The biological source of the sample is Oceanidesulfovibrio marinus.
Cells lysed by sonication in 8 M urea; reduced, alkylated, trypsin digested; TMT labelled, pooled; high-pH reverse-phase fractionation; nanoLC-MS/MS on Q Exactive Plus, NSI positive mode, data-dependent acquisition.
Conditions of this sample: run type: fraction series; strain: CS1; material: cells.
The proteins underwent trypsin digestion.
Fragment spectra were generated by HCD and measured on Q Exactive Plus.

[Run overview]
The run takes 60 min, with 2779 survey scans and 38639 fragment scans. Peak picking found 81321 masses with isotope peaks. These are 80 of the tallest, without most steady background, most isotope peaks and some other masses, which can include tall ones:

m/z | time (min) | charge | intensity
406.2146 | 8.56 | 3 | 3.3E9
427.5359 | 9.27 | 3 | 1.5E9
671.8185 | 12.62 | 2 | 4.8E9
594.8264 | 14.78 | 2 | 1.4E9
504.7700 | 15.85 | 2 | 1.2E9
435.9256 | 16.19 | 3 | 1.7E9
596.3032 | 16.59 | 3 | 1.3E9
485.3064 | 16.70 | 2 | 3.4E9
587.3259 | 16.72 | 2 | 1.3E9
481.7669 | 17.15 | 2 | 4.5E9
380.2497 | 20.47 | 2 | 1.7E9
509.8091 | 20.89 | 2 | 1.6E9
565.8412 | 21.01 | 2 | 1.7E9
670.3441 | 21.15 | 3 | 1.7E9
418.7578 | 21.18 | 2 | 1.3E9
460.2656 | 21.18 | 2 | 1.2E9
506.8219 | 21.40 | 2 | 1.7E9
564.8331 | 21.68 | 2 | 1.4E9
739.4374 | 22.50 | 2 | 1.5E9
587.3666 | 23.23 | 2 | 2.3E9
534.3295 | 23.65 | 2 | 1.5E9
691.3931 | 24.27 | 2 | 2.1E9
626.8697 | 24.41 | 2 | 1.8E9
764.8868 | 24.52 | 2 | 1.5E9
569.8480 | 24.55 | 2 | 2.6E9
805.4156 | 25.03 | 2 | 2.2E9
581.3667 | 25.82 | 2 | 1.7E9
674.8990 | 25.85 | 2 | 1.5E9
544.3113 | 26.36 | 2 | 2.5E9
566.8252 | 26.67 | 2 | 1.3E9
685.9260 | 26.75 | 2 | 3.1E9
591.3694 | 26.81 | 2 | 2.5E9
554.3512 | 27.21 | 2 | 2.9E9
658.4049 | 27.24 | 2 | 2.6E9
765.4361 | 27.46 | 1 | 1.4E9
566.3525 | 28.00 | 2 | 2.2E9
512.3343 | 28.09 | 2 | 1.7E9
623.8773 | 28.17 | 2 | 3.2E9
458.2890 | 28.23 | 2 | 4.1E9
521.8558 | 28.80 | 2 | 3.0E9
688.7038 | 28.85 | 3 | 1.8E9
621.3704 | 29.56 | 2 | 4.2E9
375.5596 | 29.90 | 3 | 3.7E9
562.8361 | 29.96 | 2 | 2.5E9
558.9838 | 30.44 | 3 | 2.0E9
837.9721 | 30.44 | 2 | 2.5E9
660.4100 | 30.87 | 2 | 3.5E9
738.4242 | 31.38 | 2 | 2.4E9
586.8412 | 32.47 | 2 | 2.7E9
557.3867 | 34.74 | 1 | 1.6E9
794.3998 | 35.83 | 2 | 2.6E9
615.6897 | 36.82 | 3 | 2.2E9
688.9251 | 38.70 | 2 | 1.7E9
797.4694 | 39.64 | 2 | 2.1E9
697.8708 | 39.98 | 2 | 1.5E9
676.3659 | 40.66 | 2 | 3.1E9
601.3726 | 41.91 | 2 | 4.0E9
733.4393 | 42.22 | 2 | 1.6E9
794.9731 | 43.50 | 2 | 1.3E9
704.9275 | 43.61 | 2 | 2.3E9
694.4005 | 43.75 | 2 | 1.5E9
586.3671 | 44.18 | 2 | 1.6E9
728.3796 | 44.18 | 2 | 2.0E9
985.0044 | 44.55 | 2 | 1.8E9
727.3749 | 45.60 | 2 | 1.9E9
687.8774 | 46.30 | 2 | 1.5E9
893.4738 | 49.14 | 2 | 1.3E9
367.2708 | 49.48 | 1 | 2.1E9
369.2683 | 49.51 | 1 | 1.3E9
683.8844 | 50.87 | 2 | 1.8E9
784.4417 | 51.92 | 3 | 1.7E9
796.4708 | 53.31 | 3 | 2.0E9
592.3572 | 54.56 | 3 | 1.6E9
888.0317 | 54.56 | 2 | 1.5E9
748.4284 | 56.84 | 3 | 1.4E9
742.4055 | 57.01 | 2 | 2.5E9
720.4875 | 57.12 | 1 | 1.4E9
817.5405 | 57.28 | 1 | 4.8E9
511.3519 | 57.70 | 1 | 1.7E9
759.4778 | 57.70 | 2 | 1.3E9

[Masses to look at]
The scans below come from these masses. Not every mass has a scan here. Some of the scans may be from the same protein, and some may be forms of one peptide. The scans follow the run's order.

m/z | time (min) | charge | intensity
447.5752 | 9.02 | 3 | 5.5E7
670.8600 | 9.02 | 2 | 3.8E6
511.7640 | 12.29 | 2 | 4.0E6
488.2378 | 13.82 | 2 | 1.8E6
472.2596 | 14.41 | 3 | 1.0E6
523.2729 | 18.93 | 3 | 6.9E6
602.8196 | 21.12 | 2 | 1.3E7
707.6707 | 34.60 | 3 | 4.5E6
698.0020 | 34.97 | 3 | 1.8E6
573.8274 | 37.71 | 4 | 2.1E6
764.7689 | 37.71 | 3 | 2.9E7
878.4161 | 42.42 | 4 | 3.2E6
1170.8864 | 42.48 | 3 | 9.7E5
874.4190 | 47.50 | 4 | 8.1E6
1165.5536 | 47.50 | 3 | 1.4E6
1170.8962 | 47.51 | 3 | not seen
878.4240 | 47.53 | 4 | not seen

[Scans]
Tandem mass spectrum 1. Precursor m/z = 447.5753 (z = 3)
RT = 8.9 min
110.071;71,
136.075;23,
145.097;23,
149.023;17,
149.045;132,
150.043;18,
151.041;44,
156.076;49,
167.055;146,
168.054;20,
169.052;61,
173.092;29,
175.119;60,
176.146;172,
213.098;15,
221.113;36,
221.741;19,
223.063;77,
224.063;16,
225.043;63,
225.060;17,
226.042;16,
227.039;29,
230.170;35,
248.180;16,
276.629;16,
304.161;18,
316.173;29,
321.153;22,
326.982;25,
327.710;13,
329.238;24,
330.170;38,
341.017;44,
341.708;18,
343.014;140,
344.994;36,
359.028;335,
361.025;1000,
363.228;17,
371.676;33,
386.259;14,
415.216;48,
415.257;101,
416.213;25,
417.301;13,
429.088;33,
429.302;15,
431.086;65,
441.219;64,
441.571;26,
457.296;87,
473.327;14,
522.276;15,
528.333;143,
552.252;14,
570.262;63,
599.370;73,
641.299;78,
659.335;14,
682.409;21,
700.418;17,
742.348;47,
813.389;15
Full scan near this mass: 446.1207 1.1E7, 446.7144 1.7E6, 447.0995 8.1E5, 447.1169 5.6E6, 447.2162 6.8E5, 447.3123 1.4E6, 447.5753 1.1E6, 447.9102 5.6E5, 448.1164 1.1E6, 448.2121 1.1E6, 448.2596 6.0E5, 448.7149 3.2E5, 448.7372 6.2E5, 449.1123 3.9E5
What each peak is:
y(1) +R 175.119
y(2) +E 304.161
y(3) +H 441.219
y(3)(2+) 221.113
y(4) +E 570.262
y(5) +A 641.299
y(5)(2+) 321.153
y(6) +T 742.348
y(6)(2+) 371.676
y(7) +A 813.389
b(1) +[TMT6plex]-V 329.238
b(2) +G 386.259
b(3) +A 457.296
b(4) +A 528.333
b(5) +A 599.370
b(6) +T 700.418
y(4)-H2O 552.252
y(4)-H2O(2+) 276.629
b(6)-H2O 682.409
a(3) 429.302
precursor-H2O(3+) 441.571
immonium H 110.071
tag ion 230.170
Top candidate: [TMT6plex]-VGAAATAEHER 0.99
From: Uncharacterized protein (E8L03_10300, A0ABX6NFF3)

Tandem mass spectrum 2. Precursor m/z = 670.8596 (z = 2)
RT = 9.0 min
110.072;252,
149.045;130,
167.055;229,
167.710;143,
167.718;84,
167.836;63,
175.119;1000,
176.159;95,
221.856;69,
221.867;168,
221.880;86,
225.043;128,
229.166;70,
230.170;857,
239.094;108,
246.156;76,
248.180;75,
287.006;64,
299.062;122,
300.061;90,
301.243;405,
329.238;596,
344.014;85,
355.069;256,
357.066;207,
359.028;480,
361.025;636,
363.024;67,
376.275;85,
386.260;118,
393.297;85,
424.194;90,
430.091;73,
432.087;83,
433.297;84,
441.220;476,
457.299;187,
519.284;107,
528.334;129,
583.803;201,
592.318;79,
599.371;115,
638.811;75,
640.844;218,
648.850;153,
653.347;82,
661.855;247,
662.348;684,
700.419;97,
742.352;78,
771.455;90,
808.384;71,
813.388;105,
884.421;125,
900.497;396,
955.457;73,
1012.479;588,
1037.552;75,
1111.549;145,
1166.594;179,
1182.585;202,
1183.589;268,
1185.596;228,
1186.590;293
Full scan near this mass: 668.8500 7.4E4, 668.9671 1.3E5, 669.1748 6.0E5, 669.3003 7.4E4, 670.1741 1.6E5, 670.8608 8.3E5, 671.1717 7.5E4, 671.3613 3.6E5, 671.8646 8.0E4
Same neutral mass as scan 1, at another charge and at about the same time. Recurring here: that scan's b(3), b(4), b(5), b(6), y(1), y(3), y(6) and y(7).
What each peak is:
y(1) +R 175.119
y(3) +HE 441.220
y(6) +TAE 742.352
y(7) +A 813.388
y(8) +A 884.421
y(9) +A 955.457
y(10) +G 1012.479
b(1) +[TMT6plex]-V 329.238
b(2) +G 386.260
b(3) +A 457.299
b(4) +A 528.334
b(5) +A 599.371
b(6) +T 700.419
b(7) +A 771.455
b(8) +E 900.497
b(9) +H 1037.552
b(9)(2+) 519.284
b(10) +E 1166.594
b(10)(2+) 583.803
y(3)-NH3 424.194
a(1) 301.243
precursor-H2O(2+) 661.855
precursor-NH3(2+) 662.348
immonium H 110.072
tag ion 230.170
Top candidate: [TMT6plex]-VGAAATAEHER 0.99
From: Uncharacterized protein (E8L03_10300, A0ABX6NFF3)

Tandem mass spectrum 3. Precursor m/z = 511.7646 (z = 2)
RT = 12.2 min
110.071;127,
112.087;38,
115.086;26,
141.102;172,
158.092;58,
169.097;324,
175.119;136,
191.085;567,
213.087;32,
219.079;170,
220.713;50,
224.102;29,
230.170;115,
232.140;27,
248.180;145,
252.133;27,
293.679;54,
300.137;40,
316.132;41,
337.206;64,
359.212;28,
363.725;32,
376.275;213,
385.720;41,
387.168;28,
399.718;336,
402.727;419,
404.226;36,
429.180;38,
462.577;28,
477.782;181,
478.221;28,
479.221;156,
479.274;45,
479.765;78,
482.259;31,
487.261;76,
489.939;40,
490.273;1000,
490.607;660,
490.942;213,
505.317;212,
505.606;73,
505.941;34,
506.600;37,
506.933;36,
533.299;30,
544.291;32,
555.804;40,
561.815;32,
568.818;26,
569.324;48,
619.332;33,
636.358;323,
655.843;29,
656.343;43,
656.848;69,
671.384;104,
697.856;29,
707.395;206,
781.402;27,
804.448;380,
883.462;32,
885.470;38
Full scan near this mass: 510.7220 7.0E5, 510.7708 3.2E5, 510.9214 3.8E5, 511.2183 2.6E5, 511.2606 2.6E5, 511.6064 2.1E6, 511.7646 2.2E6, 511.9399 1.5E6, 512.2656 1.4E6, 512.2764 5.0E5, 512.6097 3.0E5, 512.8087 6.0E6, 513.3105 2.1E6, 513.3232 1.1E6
What each peak is:
y(1) +K[TMT6plex] 376.275
y(2) +E 505.317
y(3) +M 636.358
y(4) +A 707.395
y(5) +P 804.448
y(5)(2+) 402.727
b(2) +M[Oxidation]A 219.079
b(3) +P 316.132
b(4) +A 387.168
y(3)-NH3 619.332
b(3)-CH4SO 252.133
a(2) 191.085
precursor-CH4SO(2+) 479.765
internal PAM 300.137
internal PAME 429.180
tag ion 230.170
Top candidate: M[Oxidation]APAMEK[TMT6plex] 0.99
From: Uncharacterized protein (E8L03_10300, A0ABX6NFF3)

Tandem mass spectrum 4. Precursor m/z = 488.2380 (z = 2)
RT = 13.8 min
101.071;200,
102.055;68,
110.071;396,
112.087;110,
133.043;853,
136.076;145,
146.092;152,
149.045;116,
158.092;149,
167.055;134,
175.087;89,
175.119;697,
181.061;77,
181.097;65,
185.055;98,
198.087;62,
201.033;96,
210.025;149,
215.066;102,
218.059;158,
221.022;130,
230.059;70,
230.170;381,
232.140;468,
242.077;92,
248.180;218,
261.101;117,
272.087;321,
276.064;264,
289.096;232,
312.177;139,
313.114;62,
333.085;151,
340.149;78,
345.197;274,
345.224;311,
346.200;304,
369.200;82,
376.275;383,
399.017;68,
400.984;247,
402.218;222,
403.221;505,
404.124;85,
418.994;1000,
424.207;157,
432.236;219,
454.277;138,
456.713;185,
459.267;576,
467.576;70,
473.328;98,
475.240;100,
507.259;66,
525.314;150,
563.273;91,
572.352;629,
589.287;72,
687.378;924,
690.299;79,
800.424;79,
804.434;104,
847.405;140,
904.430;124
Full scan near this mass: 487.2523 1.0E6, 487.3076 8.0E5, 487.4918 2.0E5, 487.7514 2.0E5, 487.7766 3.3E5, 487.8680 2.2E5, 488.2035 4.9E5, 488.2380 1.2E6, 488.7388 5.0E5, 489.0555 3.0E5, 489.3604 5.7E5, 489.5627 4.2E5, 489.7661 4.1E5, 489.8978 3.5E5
What each peak is:
y(1) +R 175.119
y(2) +G 232.140
y(3) +L 345.224
y(4) +N 459.267
y(5) +L 572.352
y(6) +D 687.378
y(7) +C[Carbamidomethyl] 847.405
y(7)(2+) 424.207
y(8) +G 904.430
b(3) +AGC[Carbamidomethyl] 289.096
b(4) +D 404.124
y(1)-NH3 158.092
a(2) 101.071
a(3) 261.101
internal GC[Carbamidomethyl]D 333.085
immonium R-NH3 112.087
immonium C(cam) 133.043
Top candidate: AGC[Carbamidomethyl]DLNLGR 0.99
From: Bifunctional protein PyrR (pyrR, A0A6P1ZJS2)

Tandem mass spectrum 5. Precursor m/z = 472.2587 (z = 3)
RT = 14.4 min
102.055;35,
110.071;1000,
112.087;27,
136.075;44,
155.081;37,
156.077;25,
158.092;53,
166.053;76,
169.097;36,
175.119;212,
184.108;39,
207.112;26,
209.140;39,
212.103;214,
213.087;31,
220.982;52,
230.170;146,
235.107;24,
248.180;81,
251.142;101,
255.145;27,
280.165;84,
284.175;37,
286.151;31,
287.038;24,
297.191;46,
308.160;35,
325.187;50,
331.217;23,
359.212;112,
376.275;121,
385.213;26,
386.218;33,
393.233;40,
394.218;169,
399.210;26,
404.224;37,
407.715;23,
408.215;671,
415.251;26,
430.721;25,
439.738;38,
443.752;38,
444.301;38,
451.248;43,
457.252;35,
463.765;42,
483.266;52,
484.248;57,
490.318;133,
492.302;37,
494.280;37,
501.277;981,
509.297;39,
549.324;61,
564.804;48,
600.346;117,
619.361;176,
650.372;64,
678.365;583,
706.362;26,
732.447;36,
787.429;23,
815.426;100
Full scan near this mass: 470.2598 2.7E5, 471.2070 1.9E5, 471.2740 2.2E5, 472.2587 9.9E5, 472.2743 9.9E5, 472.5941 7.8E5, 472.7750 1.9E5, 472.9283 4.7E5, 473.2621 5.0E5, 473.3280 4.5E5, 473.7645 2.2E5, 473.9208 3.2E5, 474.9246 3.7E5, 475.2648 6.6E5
What each peak is:
y(1) +R 175.119
y(3) +TQ 404.224
y(4) +P 501.277
y(4)(2+) 251.142
y(5) +V 600.346
b(1) +[TMT6plex]-Y 393.233
b(2) +V 492.302
b(3) +G 549.324
b(4) +E 678.365
b(5) +H 815.426
b(5)(2+) 408.215
y(1)-NH3 158.092
y(2)-NH3 286.151
y(3)-H2O 386.218
y(4)-H2O 483.266
y(4)-NH3 484.248
b(5)-H2O(2+) 399.210
a(4) 650.372
a(5) 787.429
immonium E 102.055
immonium H 110.071
immonium R-NH3 112.087
immonium Y 136.075
tag ion 230.170
Top candidate: [TMT6plex]-YVGEHVPTQR 0.99
From: Bifunctional protein PyrR (pyrR, A0A6P1ZJS2)

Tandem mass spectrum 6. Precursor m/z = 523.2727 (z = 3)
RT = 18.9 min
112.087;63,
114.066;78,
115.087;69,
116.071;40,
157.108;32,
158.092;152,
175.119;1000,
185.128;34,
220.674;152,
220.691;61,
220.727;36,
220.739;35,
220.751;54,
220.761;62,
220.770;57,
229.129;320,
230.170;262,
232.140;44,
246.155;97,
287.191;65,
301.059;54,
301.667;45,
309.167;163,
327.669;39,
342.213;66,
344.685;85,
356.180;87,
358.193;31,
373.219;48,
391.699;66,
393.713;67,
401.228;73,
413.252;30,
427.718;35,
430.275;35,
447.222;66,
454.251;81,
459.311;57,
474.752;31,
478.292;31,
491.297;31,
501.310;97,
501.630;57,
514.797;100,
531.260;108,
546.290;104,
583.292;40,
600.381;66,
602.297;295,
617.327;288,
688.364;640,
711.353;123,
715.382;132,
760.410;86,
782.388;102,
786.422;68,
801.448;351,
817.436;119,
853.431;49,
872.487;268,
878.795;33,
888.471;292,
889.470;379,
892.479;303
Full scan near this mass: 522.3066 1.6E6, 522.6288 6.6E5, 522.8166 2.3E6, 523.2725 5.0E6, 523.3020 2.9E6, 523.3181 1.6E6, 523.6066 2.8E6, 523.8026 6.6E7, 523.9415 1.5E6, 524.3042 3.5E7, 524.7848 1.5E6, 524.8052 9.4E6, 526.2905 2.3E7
What each peak is:
y(1) +R 175.119
y(2) +A 246.155
y(4) +HA 454.251
y(5) +E 583.292
y(6)(2+) +A 327.669
y(7) +G 711.353
y(7)(2+) 356.180
y(8) +A 782.388
y(8)(2+) 391.699
y(9) +A 853.431
b(3) +[TMT6plex]-N[Deamidated]AD 531.260
b(4) +A 602.297
b(5) +L 715.382
b(6) +A 786.422
y(1)-H2O 157.108
y(1)-NH3 158.092
y(2)-NH3 229.129
y(10)-H2O(2+) 474.752
immonium R-NH3 112.087
tag ion 230.170
Top candidate: [TMT6plex]-N[Deamidated]ADALAAGAEHAAR 0.95
From: 2-oxoacid:ferredoxin oxidoreductase subunit gamma (DQK91_04195, A0A6P1ZJW5)

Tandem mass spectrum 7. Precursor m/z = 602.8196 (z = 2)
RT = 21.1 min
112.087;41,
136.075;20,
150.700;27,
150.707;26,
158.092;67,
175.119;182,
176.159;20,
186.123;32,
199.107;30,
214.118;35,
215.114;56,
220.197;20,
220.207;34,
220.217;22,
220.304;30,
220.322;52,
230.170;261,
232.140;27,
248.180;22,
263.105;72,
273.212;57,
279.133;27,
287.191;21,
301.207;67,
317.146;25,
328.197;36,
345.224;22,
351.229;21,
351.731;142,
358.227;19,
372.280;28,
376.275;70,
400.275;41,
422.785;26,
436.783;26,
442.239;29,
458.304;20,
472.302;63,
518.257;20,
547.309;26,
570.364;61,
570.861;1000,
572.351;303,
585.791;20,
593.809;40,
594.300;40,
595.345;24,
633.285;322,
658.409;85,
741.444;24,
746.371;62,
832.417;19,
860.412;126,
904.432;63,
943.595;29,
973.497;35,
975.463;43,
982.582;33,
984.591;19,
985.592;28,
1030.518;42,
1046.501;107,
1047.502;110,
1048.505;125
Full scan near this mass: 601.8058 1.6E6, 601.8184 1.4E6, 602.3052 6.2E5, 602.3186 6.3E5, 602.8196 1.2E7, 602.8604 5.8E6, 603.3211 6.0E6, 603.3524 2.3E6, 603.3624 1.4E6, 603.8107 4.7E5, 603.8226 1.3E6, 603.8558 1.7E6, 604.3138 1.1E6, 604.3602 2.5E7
Relative to scan 4, the neutral mass is about 229.16 Da heavier. The peaks in common include that scan's y(1), y(2), y(3), y(5) and y(8). Moved by the same mass: that scan's b(3) to 518.257, b(4) to 633.285.
What each peak is:
y(1) +R 175.119
y(2) +G 232.140
y(3) +L 345.224
y(5) +LN 572.351
y(8) +GC[Carbamidomethyl]D 904.432
b(1) +[TMT6plex]-A 301.207
b(2) +G 358.227
b(3) +C[Carbamidomethyl] 518.257
b(4) +D 633.285
b(5) +L 746.371
b(6) +N 860.412
b(7) +L 973.497
b(8) +G 1030.518
y(1)-NH3 158.092
y(2)-NH3 215.114
y(3)-NH3 328.197
y(4)-NH3 442.239
a(1) 273.212
a(6) 832.417
precursor-H2O(2+) 593.809
precursor-NH3(2+) 594.300
immonium R-NH3 112.087
tag ion 230.170
Top candidate: [TMT6plex]-AGC[Carbamidomethyl]DLNLGR 0.99
From: Bifunctional protein PyrR (pyrR, A0A6P1ZJS2)

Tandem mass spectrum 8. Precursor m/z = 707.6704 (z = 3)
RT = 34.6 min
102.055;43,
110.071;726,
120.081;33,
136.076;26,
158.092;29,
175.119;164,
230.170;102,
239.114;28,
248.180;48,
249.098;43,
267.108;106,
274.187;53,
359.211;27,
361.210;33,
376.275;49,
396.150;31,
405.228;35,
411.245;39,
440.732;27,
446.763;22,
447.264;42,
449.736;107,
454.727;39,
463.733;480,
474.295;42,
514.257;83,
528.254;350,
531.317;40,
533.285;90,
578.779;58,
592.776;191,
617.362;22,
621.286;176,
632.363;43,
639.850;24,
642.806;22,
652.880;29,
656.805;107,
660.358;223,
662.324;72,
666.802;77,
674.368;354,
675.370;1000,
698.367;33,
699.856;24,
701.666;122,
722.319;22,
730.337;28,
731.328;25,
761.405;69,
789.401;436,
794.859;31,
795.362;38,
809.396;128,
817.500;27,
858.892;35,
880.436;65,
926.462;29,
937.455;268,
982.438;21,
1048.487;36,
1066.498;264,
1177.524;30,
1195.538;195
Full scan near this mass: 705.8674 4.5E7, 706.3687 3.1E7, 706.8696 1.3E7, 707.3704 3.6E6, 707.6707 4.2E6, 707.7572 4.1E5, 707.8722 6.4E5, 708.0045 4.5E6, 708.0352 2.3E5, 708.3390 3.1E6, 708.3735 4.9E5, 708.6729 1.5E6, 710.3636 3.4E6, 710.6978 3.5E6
What each peak is:
y(1) +R 175.119
y(2) +V 274.187
y(3) +M 405.228
y(4) +Q 533.285
y(5) +E 662.324
y(6) +F 809.396
y(7) +A 880.436
y(8) +G 937.455
y(9) +E 1066.498
y(10) +E 1195.538
y(11)(2+) +H 666.802
y(12)(2+) +E 731.328
b(1) +[TMT6plex]-M 361.210
b(2) +L 474.295
b(3) +G 531.317
b(4) +E 660.358
b(5) +E 789.401
b(6) +H 926.462
b(6)(2+) 463.733
b(7)(2+) +E 528.254
b(8)(2+) +E 592.776
b(9)(2+) +G 621.286
b(10)(2+) +A 656.805
b(11)(2+) +F 730.337
b(12)(2+) +E 794.859
b(13)(2+) +Q 858.892
y(1)-NH3 158.092
y(9)-H2O 1048.487
y(10)-H2O 1177.524
y(12)-H2O(2+) 722.319
b(6)-H2O(2+) 454.727
a(4) 632.363
a(5) 761.405
precursor-H2O(3+) 701.666
internal EH-CO 239.114
internal EH-H2O 249.098
internal EH 267.108
internal EEH 396.150
immonium E 102.055
immonium H 110.071
immonium F 120.081
tag ion 230.170
b(12)(2+)+i 795.362
Top candidate: [TMT6plex]-MLGEEHEEGAFEQMVR 0.99
From: Glycosyltransferase family 4 protein (E8L03_20225, A0ABX6NLK0)

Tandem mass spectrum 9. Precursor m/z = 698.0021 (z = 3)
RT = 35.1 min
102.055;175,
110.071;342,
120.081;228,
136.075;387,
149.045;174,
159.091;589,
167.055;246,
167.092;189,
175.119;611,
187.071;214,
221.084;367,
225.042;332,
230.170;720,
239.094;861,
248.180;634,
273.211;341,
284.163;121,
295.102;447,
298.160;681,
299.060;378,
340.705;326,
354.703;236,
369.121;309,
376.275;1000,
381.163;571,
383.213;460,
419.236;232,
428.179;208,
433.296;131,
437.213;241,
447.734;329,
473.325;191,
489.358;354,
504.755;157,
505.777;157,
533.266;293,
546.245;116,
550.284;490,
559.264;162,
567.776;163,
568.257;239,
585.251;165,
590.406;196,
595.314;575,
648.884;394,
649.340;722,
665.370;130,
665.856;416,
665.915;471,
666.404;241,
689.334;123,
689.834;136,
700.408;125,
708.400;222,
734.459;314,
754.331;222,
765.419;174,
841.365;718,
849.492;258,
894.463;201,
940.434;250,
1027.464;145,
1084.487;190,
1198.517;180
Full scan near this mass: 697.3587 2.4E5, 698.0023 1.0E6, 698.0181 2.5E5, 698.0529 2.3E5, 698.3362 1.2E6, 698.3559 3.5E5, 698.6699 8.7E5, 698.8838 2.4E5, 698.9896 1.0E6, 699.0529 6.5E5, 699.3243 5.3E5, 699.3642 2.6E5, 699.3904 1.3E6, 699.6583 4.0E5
What each peak is:
y(1) +R 175.119
y(3) +FD 437.213
y(4) +M 568.257
y(5) +W 754.331
y(6) +S 841.365
y(7) +V 940.434
y(8) +S 1027.464
y(9) +G 1084.487
b(4) 595.314
b(4)(2+) 298.160
b(5) +L 708.400
b(5)(2+) 354.703
b(6) +G 765.419
b(6)(2+) 383.213
b(7) +E 894.463
b(7)(2+) 447.734
b(8)(2+) +N 504.755
b(9)(2+) +G 533.266
b(10)-H2O(2+) 567.776
immonium E 102.055
immonium H 110.071
immonium F 120.081
immonium W 159.091
tag ion 230.170
Top candidate: [TMT6plex]-HGGNLGENGSVSWMFDR 0.99
From: Probable transcriptional regulatory protein DQK91_09010 (DQK91_09010, A0A6P1ZJ55)

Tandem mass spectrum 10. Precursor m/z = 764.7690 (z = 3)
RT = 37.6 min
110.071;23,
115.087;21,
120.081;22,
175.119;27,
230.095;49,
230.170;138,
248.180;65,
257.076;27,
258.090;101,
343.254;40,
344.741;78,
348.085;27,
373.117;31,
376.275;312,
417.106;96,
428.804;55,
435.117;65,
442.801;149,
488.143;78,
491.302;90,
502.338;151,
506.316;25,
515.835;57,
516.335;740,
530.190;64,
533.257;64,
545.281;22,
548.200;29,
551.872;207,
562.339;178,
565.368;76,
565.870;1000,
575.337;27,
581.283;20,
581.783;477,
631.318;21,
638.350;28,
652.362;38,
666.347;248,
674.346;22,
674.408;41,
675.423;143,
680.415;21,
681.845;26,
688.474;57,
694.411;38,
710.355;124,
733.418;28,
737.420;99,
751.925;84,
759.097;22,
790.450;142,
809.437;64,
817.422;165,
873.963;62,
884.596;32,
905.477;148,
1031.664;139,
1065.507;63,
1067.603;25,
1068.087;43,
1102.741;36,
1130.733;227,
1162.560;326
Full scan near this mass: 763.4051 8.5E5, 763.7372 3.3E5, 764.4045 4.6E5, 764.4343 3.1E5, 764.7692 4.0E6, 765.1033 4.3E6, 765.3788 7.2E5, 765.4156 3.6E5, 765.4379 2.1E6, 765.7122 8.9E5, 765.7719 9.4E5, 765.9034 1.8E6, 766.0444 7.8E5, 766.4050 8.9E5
What each peak is:
y(1) +K[TMT6plex] 376.275
y(2) +D 491.302
y(3) +A 562.339
y(4) +I 675.423
y(5) +D 790.450
y(6) +N[Deamidated] 905.477
y(7) +C[Carbamidomethyl] 1065.507
y(7)(2+) 533.257
y(8) +P 1162.560
y(8)(2+) 581.783
y(9)(2+) +V 631.318
b(2) +[TMT6plex]-TK[TMT6plex] 688.474
b(2)(2+) 344.741
b(4) +PV 884.596
b(4)(2+) 442.801
b(5) +F 1031.664
b(5)(2+) 516.335
b(6) +V 1130.733
b(6)(2+) 565.870
b(8)(2+) +PC[Carbamidomethyl] 694.411
b(9)(2+) +N[Deamidated] 751.925
b(10)(2+) +D 809.437
a(6) 1102.741
precursor-NH3(3+) 759.097
internal PC[Carbamidomethyl]-CO 230.095
internal PC[Carbamidomethyl] 258.090
internal PC[Carbamidomethyl]N[Deamidated] 373.117
internal PC[Carbamidomethyl]N[Deamidated]D 488.143
immonium F 120.081
tag ion 230.170
Top candidate: [TMT6plex]-TK[TMT6plex]PVFVPC[Carbamidomethyl]N[Deamidated]DIADK[TMT6plex] 0.99
From: 2-oxoacid:ferredoxin oxidoreductase subunit gamma (DQK91_04195, A0A6P1ZJW5)

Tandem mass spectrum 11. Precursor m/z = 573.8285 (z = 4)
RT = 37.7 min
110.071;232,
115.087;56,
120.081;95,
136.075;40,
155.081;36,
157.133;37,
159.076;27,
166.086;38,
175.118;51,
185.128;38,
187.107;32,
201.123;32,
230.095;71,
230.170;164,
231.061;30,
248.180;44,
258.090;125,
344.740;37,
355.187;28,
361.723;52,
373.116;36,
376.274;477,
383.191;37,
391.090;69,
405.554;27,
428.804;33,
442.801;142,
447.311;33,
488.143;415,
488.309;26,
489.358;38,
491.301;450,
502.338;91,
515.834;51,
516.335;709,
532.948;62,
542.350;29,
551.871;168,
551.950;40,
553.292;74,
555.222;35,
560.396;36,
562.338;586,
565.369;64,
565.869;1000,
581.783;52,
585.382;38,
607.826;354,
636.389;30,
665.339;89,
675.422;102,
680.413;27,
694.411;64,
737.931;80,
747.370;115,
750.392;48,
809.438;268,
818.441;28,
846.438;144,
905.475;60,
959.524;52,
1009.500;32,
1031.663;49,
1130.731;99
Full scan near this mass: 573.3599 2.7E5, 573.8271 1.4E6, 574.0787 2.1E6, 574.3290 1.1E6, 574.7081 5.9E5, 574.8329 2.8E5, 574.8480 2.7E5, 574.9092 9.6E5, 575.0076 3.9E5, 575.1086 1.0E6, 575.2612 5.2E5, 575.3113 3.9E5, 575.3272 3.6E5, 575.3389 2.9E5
Same neutral mass as scan 10, in a different charge state and at about the same time. Recurring here: scan 10's b(8)(2+), b(10)(2+), y(1), y(2), y(3), y(4), y(6) and y(8)(2+).
What each peak is:
y(1) +K[TMT6plex] 376.274
y(2) +D 491.301
y(3) +A 562.338
y(4) +I 675.422
y(6) +N[Deamidated]D 905.475
y(8)(2+) +PC[Carbamidomethyl] 581.783
b(2)(2+) +[TMT6plex]-TK[TMT6plex] 344.740
b(4)(2+) +PV 442.801
b(5) +F 1031.663
b(5)(2+) 516.335
b(6) +V 1130.731
b(6)(2+) 565.869
b(8)(2+) +PC[Carbamidomethyl] 694.411
b(10)(2+) +N[Deamidated]D 809.438
internal IA-CO 157.133
internal IA 185.128
internal PC[Carbamidomethyl]-CO 230.095
internal N[Deamidated]D 231.061
internal PC[Carbamidomethyl] 258.090
internal PC[Carbamidomethyl]N[Deamidated] 373.116
internal C[Carbamidomethyl]N[Deamidated]D 391.090
internal PC[Carbamidomethyl]N[Deamidated]D 488.143
immonium F 120.081
tag ion 230.170
Top candidate: [TMT6plex]-TK[TMT6plex]PVFVPC[Carbamidomethyl]N[Deamidated]DIADK[TMT6plex] 0.95
From: 2-oxoacid:ferredoxin oxidoreductase subunit gamma (DQK91_04195, A0A6P1ZJW5)

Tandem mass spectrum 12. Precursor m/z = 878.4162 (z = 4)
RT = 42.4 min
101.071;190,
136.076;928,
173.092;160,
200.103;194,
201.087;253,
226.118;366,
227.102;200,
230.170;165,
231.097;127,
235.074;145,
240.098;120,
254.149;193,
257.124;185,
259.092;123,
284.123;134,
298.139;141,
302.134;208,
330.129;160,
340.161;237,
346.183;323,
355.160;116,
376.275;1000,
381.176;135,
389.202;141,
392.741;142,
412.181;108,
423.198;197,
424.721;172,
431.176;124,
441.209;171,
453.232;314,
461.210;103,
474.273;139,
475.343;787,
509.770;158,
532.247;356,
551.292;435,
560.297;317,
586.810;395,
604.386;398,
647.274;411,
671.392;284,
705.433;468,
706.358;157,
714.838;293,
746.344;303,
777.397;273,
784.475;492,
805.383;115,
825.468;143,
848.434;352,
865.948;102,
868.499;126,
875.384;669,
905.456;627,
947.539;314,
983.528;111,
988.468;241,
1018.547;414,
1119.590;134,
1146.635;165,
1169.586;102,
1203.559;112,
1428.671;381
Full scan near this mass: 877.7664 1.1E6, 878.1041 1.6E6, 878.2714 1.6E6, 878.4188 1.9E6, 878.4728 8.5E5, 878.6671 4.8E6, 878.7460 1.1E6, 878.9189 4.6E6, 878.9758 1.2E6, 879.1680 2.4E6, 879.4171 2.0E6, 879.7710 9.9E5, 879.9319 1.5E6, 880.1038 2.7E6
What each peak is:
y(3) +NGR 346.183
y(4) +D 461.210
y(5) +A 532.247
y(6) +D 647.274
y(7) +V 746.344
y(8) +E 875.384
y(9) +I 988.468
y(11) +NT 1203.559
y(13) +PQ 1428.671
y(13)(2+) 714.838
b(4) 706.358
b(5) +A 777.397
b(6) +A 848.434
b(7) +G 905.456
b(8) +L 1018.547
b(9) +T 1119.590
internal AAG 200.103
internal TAE-H2O 284.123
internal TAE 302.134
internal AEE 330.129
internal PQN 340.161
internal TAEE 431.176
internal PQNT 441.209
immonium Q 101.071
tag ion 230.170
Top candidate: [TMT6plex]-EAFEAAGLTAEEAETSM[Oxidation]VPQNTIEVDADNGR 0.99
From: Probable transcriptional regulatory protein DQK91_09010 (DQK91_09010, A0A6P1ZJ55)

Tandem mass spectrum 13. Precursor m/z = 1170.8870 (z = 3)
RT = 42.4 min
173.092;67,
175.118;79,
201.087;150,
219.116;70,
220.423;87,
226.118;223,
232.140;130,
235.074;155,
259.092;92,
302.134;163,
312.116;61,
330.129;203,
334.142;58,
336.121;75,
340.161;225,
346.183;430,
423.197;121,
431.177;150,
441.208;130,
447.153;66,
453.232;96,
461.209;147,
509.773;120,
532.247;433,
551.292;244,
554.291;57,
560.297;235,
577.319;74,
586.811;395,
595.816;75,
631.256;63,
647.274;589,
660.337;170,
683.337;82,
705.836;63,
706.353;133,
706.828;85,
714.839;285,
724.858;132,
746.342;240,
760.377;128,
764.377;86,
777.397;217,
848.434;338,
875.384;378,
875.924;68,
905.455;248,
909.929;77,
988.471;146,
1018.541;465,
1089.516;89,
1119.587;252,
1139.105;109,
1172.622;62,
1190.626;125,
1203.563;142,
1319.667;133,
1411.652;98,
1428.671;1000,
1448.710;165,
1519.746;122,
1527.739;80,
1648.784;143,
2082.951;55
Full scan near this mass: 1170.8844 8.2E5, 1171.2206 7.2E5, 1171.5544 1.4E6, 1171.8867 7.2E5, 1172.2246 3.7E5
Same neutral mass as scan 12, in a different charge state and at about the same time. Shared peaks include scan 12's y(5), y(6), y(7), y(8), y(9), y(11), y(13) and y(13)(2+).
What each peak is:
y(1) +R 175.118
y(2) +G 232.140
y(3) +N 346.183
y(4) +D 461.209
y(5) +A 532.247
y(6) +D 647.274
y(7) +V 746.342
y(8) +E 875.384
y(9) +I 988.471
y(10) +T 1089.516
y(11) +N 1203.563
y(13) +PQ 1428.671
y(13)(2+) 714.839
y(14) +V 1527.739
y(14)(2+) 764.377
b(3) +[TMT6plex]-EAF 577.319
b(4) +E 706.353
b(5) +A 777.397
b(6) +A 848.434
b(7) +G 905.455
b(8) +L 1018.541
b(9) +T 1119.587
b(10) +A 1190.626
b(11) +E 1319.667
b(12) +E 1448.710
b(13) +A 1519.746
b(14) +E 1648.784
y(13)-NH3 1411.652
y(13)-H2O(2+) 705.836
b(10)-H2O 1172.622
internal TA 173.092
internal EA 201.087
internal PQ 226.118
internal SM[Oxidation] 235.074
internal EE 259.092
internal TAE 302.134
internal AEE-H2O 312.116
internal AEE 330.129
internal SM[Oxidation]V 334.142
internal TSM[Oxidation] 336.121
internal PQN 340.161
internal TAEE 431.177
internal PQNT 441.208
internal PQNTI 554.291
internal PQNTIE 683.337
Top candidate: [TMT6plex]-EAFEAAGLTAEEAETSM[Oxidation]VPQNTIEVDADNGR 0.99
From: Probable transcriptional regulatory protein DQK91_09010 (DQK91_09010, A0A6P1ZJ55)

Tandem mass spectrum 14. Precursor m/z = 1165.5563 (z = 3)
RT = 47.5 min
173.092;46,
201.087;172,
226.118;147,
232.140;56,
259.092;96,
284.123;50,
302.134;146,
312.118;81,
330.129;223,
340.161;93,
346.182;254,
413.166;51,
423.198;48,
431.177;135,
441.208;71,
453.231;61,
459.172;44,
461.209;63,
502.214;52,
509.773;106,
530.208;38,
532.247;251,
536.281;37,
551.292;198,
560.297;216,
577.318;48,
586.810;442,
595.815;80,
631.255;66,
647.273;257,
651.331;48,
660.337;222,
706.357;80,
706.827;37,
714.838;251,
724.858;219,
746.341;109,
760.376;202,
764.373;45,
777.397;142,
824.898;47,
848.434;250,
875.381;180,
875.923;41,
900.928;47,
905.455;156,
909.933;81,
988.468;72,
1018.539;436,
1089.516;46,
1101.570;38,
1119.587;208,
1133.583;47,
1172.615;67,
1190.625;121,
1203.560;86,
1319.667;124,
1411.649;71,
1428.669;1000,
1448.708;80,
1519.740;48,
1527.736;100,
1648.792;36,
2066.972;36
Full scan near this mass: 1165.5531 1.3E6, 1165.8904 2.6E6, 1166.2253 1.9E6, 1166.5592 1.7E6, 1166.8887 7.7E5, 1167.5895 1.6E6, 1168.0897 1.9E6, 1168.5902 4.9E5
Against scan 12, the neutral mass is about 15.99 Da lighter. Recurring here: that scan's y(5), y(6), y(7), y(8), y(9), y(11), y(13) and y(13)(2+).
What each peak is:
y(2) +GR 232.140
y(3) +N 346.182
y(4) +D 461.209
y(5) +A 532.247
y(6) +D 647.273
y(7) +V 746.341
y(8) +E 875.381
y(9) +I 988.468
y(10) +T 1089.516
y(11) +N 1203.560
y(13) +PQ 1428.669
y(13)(2+) 714.838
y(14) +V 1527.736
y(14)(2+) 764.373
b(3) +[TMT6plex]-EAF 577.318
b(4) +E 706.357
b(5) +A 777.397
b(6) +A 848.434
b(7) +G 905.455
b(8) +L 1018.539
b(9) +T 1119.587
b(10) +A 1190.625
b(11) +E 1319.667
b(12) +E 1448.708
b(13) +A 1519.740
b(14) +E 1648.792
b(18) 2066.972
y(13)-NH3 1411.649
b(9)-H2O 1101.570
b(10)-H2O 1172.615
internal TA 173.092
internal EA 201.087
internal PQ 226.118
internal EE 259.092
internal TAE-H2O 284.123
internal TAE 302.134
internal AEE-H2O 312.118
internal AEE 330.129
internal PQN 340.161
internal TAEE 431.177
internal PQNT 441.208
internal EEAE 459.172
Top candidate: [TMT6plex]-EAFEAAGLTAEEAETSMVPQNTIEVDADNGR 0.99
From: Probable transcriptional regulatory protein DQK91_09010 (DQK91_09010, A0A6P1ZJ55)

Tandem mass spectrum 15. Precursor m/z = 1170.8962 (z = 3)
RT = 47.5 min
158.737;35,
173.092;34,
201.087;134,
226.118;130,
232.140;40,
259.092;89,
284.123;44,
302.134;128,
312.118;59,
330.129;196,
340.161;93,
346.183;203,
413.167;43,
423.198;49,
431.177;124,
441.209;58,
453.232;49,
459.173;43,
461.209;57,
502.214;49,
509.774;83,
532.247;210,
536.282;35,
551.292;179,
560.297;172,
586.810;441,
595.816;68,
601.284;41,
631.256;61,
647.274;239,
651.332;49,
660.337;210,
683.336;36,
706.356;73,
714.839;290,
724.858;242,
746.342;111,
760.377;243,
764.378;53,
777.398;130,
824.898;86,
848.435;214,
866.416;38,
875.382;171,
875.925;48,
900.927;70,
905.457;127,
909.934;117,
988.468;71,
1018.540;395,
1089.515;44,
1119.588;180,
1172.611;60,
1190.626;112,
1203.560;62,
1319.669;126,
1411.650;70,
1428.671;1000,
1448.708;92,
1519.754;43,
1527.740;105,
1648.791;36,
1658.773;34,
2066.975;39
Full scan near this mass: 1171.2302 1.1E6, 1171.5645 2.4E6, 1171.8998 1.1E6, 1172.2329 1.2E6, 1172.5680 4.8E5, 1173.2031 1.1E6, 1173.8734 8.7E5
The same precursor as scan 13, but 5 min later. Recurring here: scan 13's y(8), y(9), y(10), y(11), y(13), y(13)(2+), y(14) and y(14)(2+).
What each peak is:
y(2) +GR 232.140
y(3) +N 346.183
y(4) +D 461.209
y(5) +A 532.247
y(6) +D 647.274
y(7) +V 746.342
y(8) +E 875.382
y(9) +I 988.468
y(10) +T 1089.515
y(11) +N 1203.560
y(13) +PQ 1428.671
y(13)(2+) 714.839
y(14) +V 1527.740
y(14)(2+) 764.378
b(4) 706.356
b(5) +A 777.398
b(6) +A 848.435
b(7) +G 905.457
b(8) +L 1018.540
b(9) +T 1119.588
b(10) +A 1190.626
b(11) +E 1319.669
b(12) +E 1448.708
b(13) +A 1519.754
b(14) +E 1648.791
y(13)-NH3 1411.650
b(10)-H2O 1172.611
internal TA 173.092
internal EA 201.087
internal PQ 226.118
internal EE 259.092
internal TAE-H2O 284.123
internal TAE 302.134
internal AEE-H2O 312.118
internal AEE 330.129
internal PQN 340.161
internal TAEE 431.177
internal PQNT 441.209
internal EEAE 459.173
internal PQNTIE 683.336
Top candidate: [TMT6plex]-EAFEAAGLTAEEAETSM[Oxidation]VPQNTIEVDADNGR 0.90
From: Probable transcriptional regulatory protein DQK91_09010 (DQK91_09010, A0A6P1ZJ55)

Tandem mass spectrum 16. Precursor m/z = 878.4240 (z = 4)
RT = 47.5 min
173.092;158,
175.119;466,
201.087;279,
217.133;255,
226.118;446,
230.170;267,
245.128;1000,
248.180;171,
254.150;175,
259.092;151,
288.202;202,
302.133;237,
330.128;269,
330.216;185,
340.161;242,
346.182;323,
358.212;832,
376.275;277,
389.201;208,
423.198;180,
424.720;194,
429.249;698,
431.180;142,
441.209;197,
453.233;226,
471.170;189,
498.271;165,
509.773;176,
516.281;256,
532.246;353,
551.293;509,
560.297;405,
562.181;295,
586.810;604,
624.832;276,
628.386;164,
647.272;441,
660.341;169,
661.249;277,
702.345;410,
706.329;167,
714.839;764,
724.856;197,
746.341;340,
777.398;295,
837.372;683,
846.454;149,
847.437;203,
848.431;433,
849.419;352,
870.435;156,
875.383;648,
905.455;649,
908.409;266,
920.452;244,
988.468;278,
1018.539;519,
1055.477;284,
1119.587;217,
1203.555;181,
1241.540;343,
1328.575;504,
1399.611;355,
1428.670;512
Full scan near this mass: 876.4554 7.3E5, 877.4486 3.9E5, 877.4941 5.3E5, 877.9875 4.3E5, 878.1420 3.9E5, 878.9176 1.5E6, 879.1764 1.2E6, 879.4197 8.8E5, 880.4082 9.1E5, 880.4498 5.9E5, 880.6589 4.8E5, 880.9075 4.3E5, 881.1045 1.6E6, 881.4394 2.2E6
Same neutral mass as scan 15, at another charge and at about the same time. The peaks in common include scan 15's y(5), y(6), y(7), y(8), y(9), y(11), y(13) and y(13)(2+).
What each peak is:
y(1) +R 175.119
y(3) +NG 346.182
y(5) +AD 532.246
y(6) +D 647.272
y(7) +V 746.341
y(8) +E 875.383
y(9) +I 988.468
y(11) +NT 1203.555
y(13) +PQ 1428.670
y(13)(2+) 714.839
b(5) 777.398
b(6) +A 848.431
b(7) +G 905.455
b(8) +L 1018.539
b(9) +T 1119.587
y(13)-NH3(2+) 706.329
internal TAE 302.133
internal AEE 330.128
internal PQN 340.161
internal TAEE 431.180
internal PQNT 441.209
tag ion 230.170
Top candidate: [TMT6plex]-EAFEAAGLTAEEAETSM[Oxidation]VPQNTIEVDADNGR 0.90
From: Probable transcriptional regulatory protein DQK91_09010 (DQK91_09010, A0A6P1ZJ55)

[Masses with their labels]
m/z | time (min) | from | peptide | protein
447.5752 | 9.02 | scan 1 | [TMT6plex]-VGAAATAEHER | Uncharacterized protein (A0ABX6NFF3)
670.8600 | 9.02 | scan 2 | [TMT6plex]-VGAAATAEHER | Uncharacterized protein (A0ABX6NFF3)
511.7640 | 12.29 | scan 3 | M[Oxidation]APAMEK[TMT6plex] | Uncharacterized protein (A0ABX6NFF3)
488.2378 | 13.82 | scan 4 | AGC[Carbamidomethyl]DLNLGR | pyrR
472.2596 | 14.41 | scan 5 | [TMT6plex]-YVGEHVPTQR | pyrR
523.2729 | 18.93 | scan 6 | [TMT6plex]-N[Deamidated]ADALAAGAEHAAR | 2-oxoacid:ferredoxin oxidoreductase subunit gamma (A0A6P1ZJW5)
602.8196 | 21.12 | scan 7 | [TMT6plex]-AGC[Carbamidomethyl]DLNLGR | pyrR
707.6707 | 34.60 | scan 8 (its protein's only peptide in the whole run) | [TMT6plex]-MLGEEHEEGAFEQMVR | Glycosyltransferase family 4 protein (A0ABX6NLK0) (rests on one peptide)
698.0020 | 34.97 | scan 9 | [TMT6plex]-HGGNLGENGSVSWMFDR | Probable transcriptional regulatory protein DQK91_09010 (A0A6P1ZJ55)
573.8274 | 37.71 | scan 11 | [TMT6plex]-TK[TMT6plex]PVFVPC[Carbamidomethyl]N[Deamidated]DIADK[TMT6plex] | 2-oxoacid:ferredoxin oxidoreductase subunit gamma (A0A6P1ZJW5)
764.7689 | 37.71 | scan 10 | [TMT6plex]-TK[TMT6plex]PVFVPC[Carbamidomethyl]N[Deamidated]DIADK[TMT6plex] | 2-oxoacid:ferredoxin oxidoreductase subunit gamma (A0A6P1ZJW5)
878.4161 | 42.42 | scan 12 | [TMT6plex]-EAFEAAGLTAEEAETSM[Oxidation]VPQNTIEVDADNGR | Probable transcriptional regulatory protein DQK91_09010 (A0A6P1ZJ55)
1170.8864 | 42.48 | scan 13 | [TMT6plex]-EAFEAAGLTAEEAETSM[Oxidation]VPQNTIEVDADNGR | Probable transcriptional regulatory protein DQK91_09010 (A0A6P1ZJ55)
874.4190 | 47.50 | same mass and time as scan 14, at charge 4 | [TMT6plex]-EAFEAAGLTAEEAETSMVPQNTIEVDADNGR | Probable transcriptional regulatory protein DQK91_09010 (A0A6P1ZJ55)
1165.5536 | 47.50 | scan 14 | [TMT6plex]-EAFEAAGLTAEEAETSMVPQNTIEVDADNGR | Probable transcriptional regulatory protein DQK91_09010 (A0A6P1ZJ55)
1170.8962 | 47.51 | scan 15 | [TMT6plex]-EAFEAAGLTAEEAETSM[Oxidation]VPQNTIEVDADNGR | Probable transcriptional regulatory protein DQK91_09010 (A0A6P1ZJ55)
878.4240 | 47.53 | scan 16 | [TMT6plex]-EAFEAAGLTAEEAETSM[Oxidation]VPQNTIEVDADNGR | Probable transcriptional regulatory protein DQK91_09010 (A0A6P1ZJ55)

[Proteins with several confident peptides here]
- Scans 1, 2 and 3: 2 peptides of Uncharacterized protein (E8L03_10300, A0ABX6NFF3). These scans cover residues 1170-1176 and 1189-1199 of its 1347 residues.
- Scans 4, 5 and 7: 2 peptides of Bifunctional protein PyrR (pyrR, A0A6P1ZJS2). These scans cover residues 58-66 and 147-156 of its 177 residues.
- Scans 6, 10 and 11: 2 peptides of 2-oxoacid:ferredoxin oxidoreductase subunit gamma (DQK91_04195, A0A6P1ZJW5). These scans cover residues 110-123 and 169-182 of its 187 residues.
- Scans 9, 12, 13, 14, 15 and 16: 2 peptides of Probable transcriptional regulatory protein DQK91_09010 (DQK91_09010, A0A6P1ZJ55). These scans cover residues 120-136 and 185-215 of its 249 residues.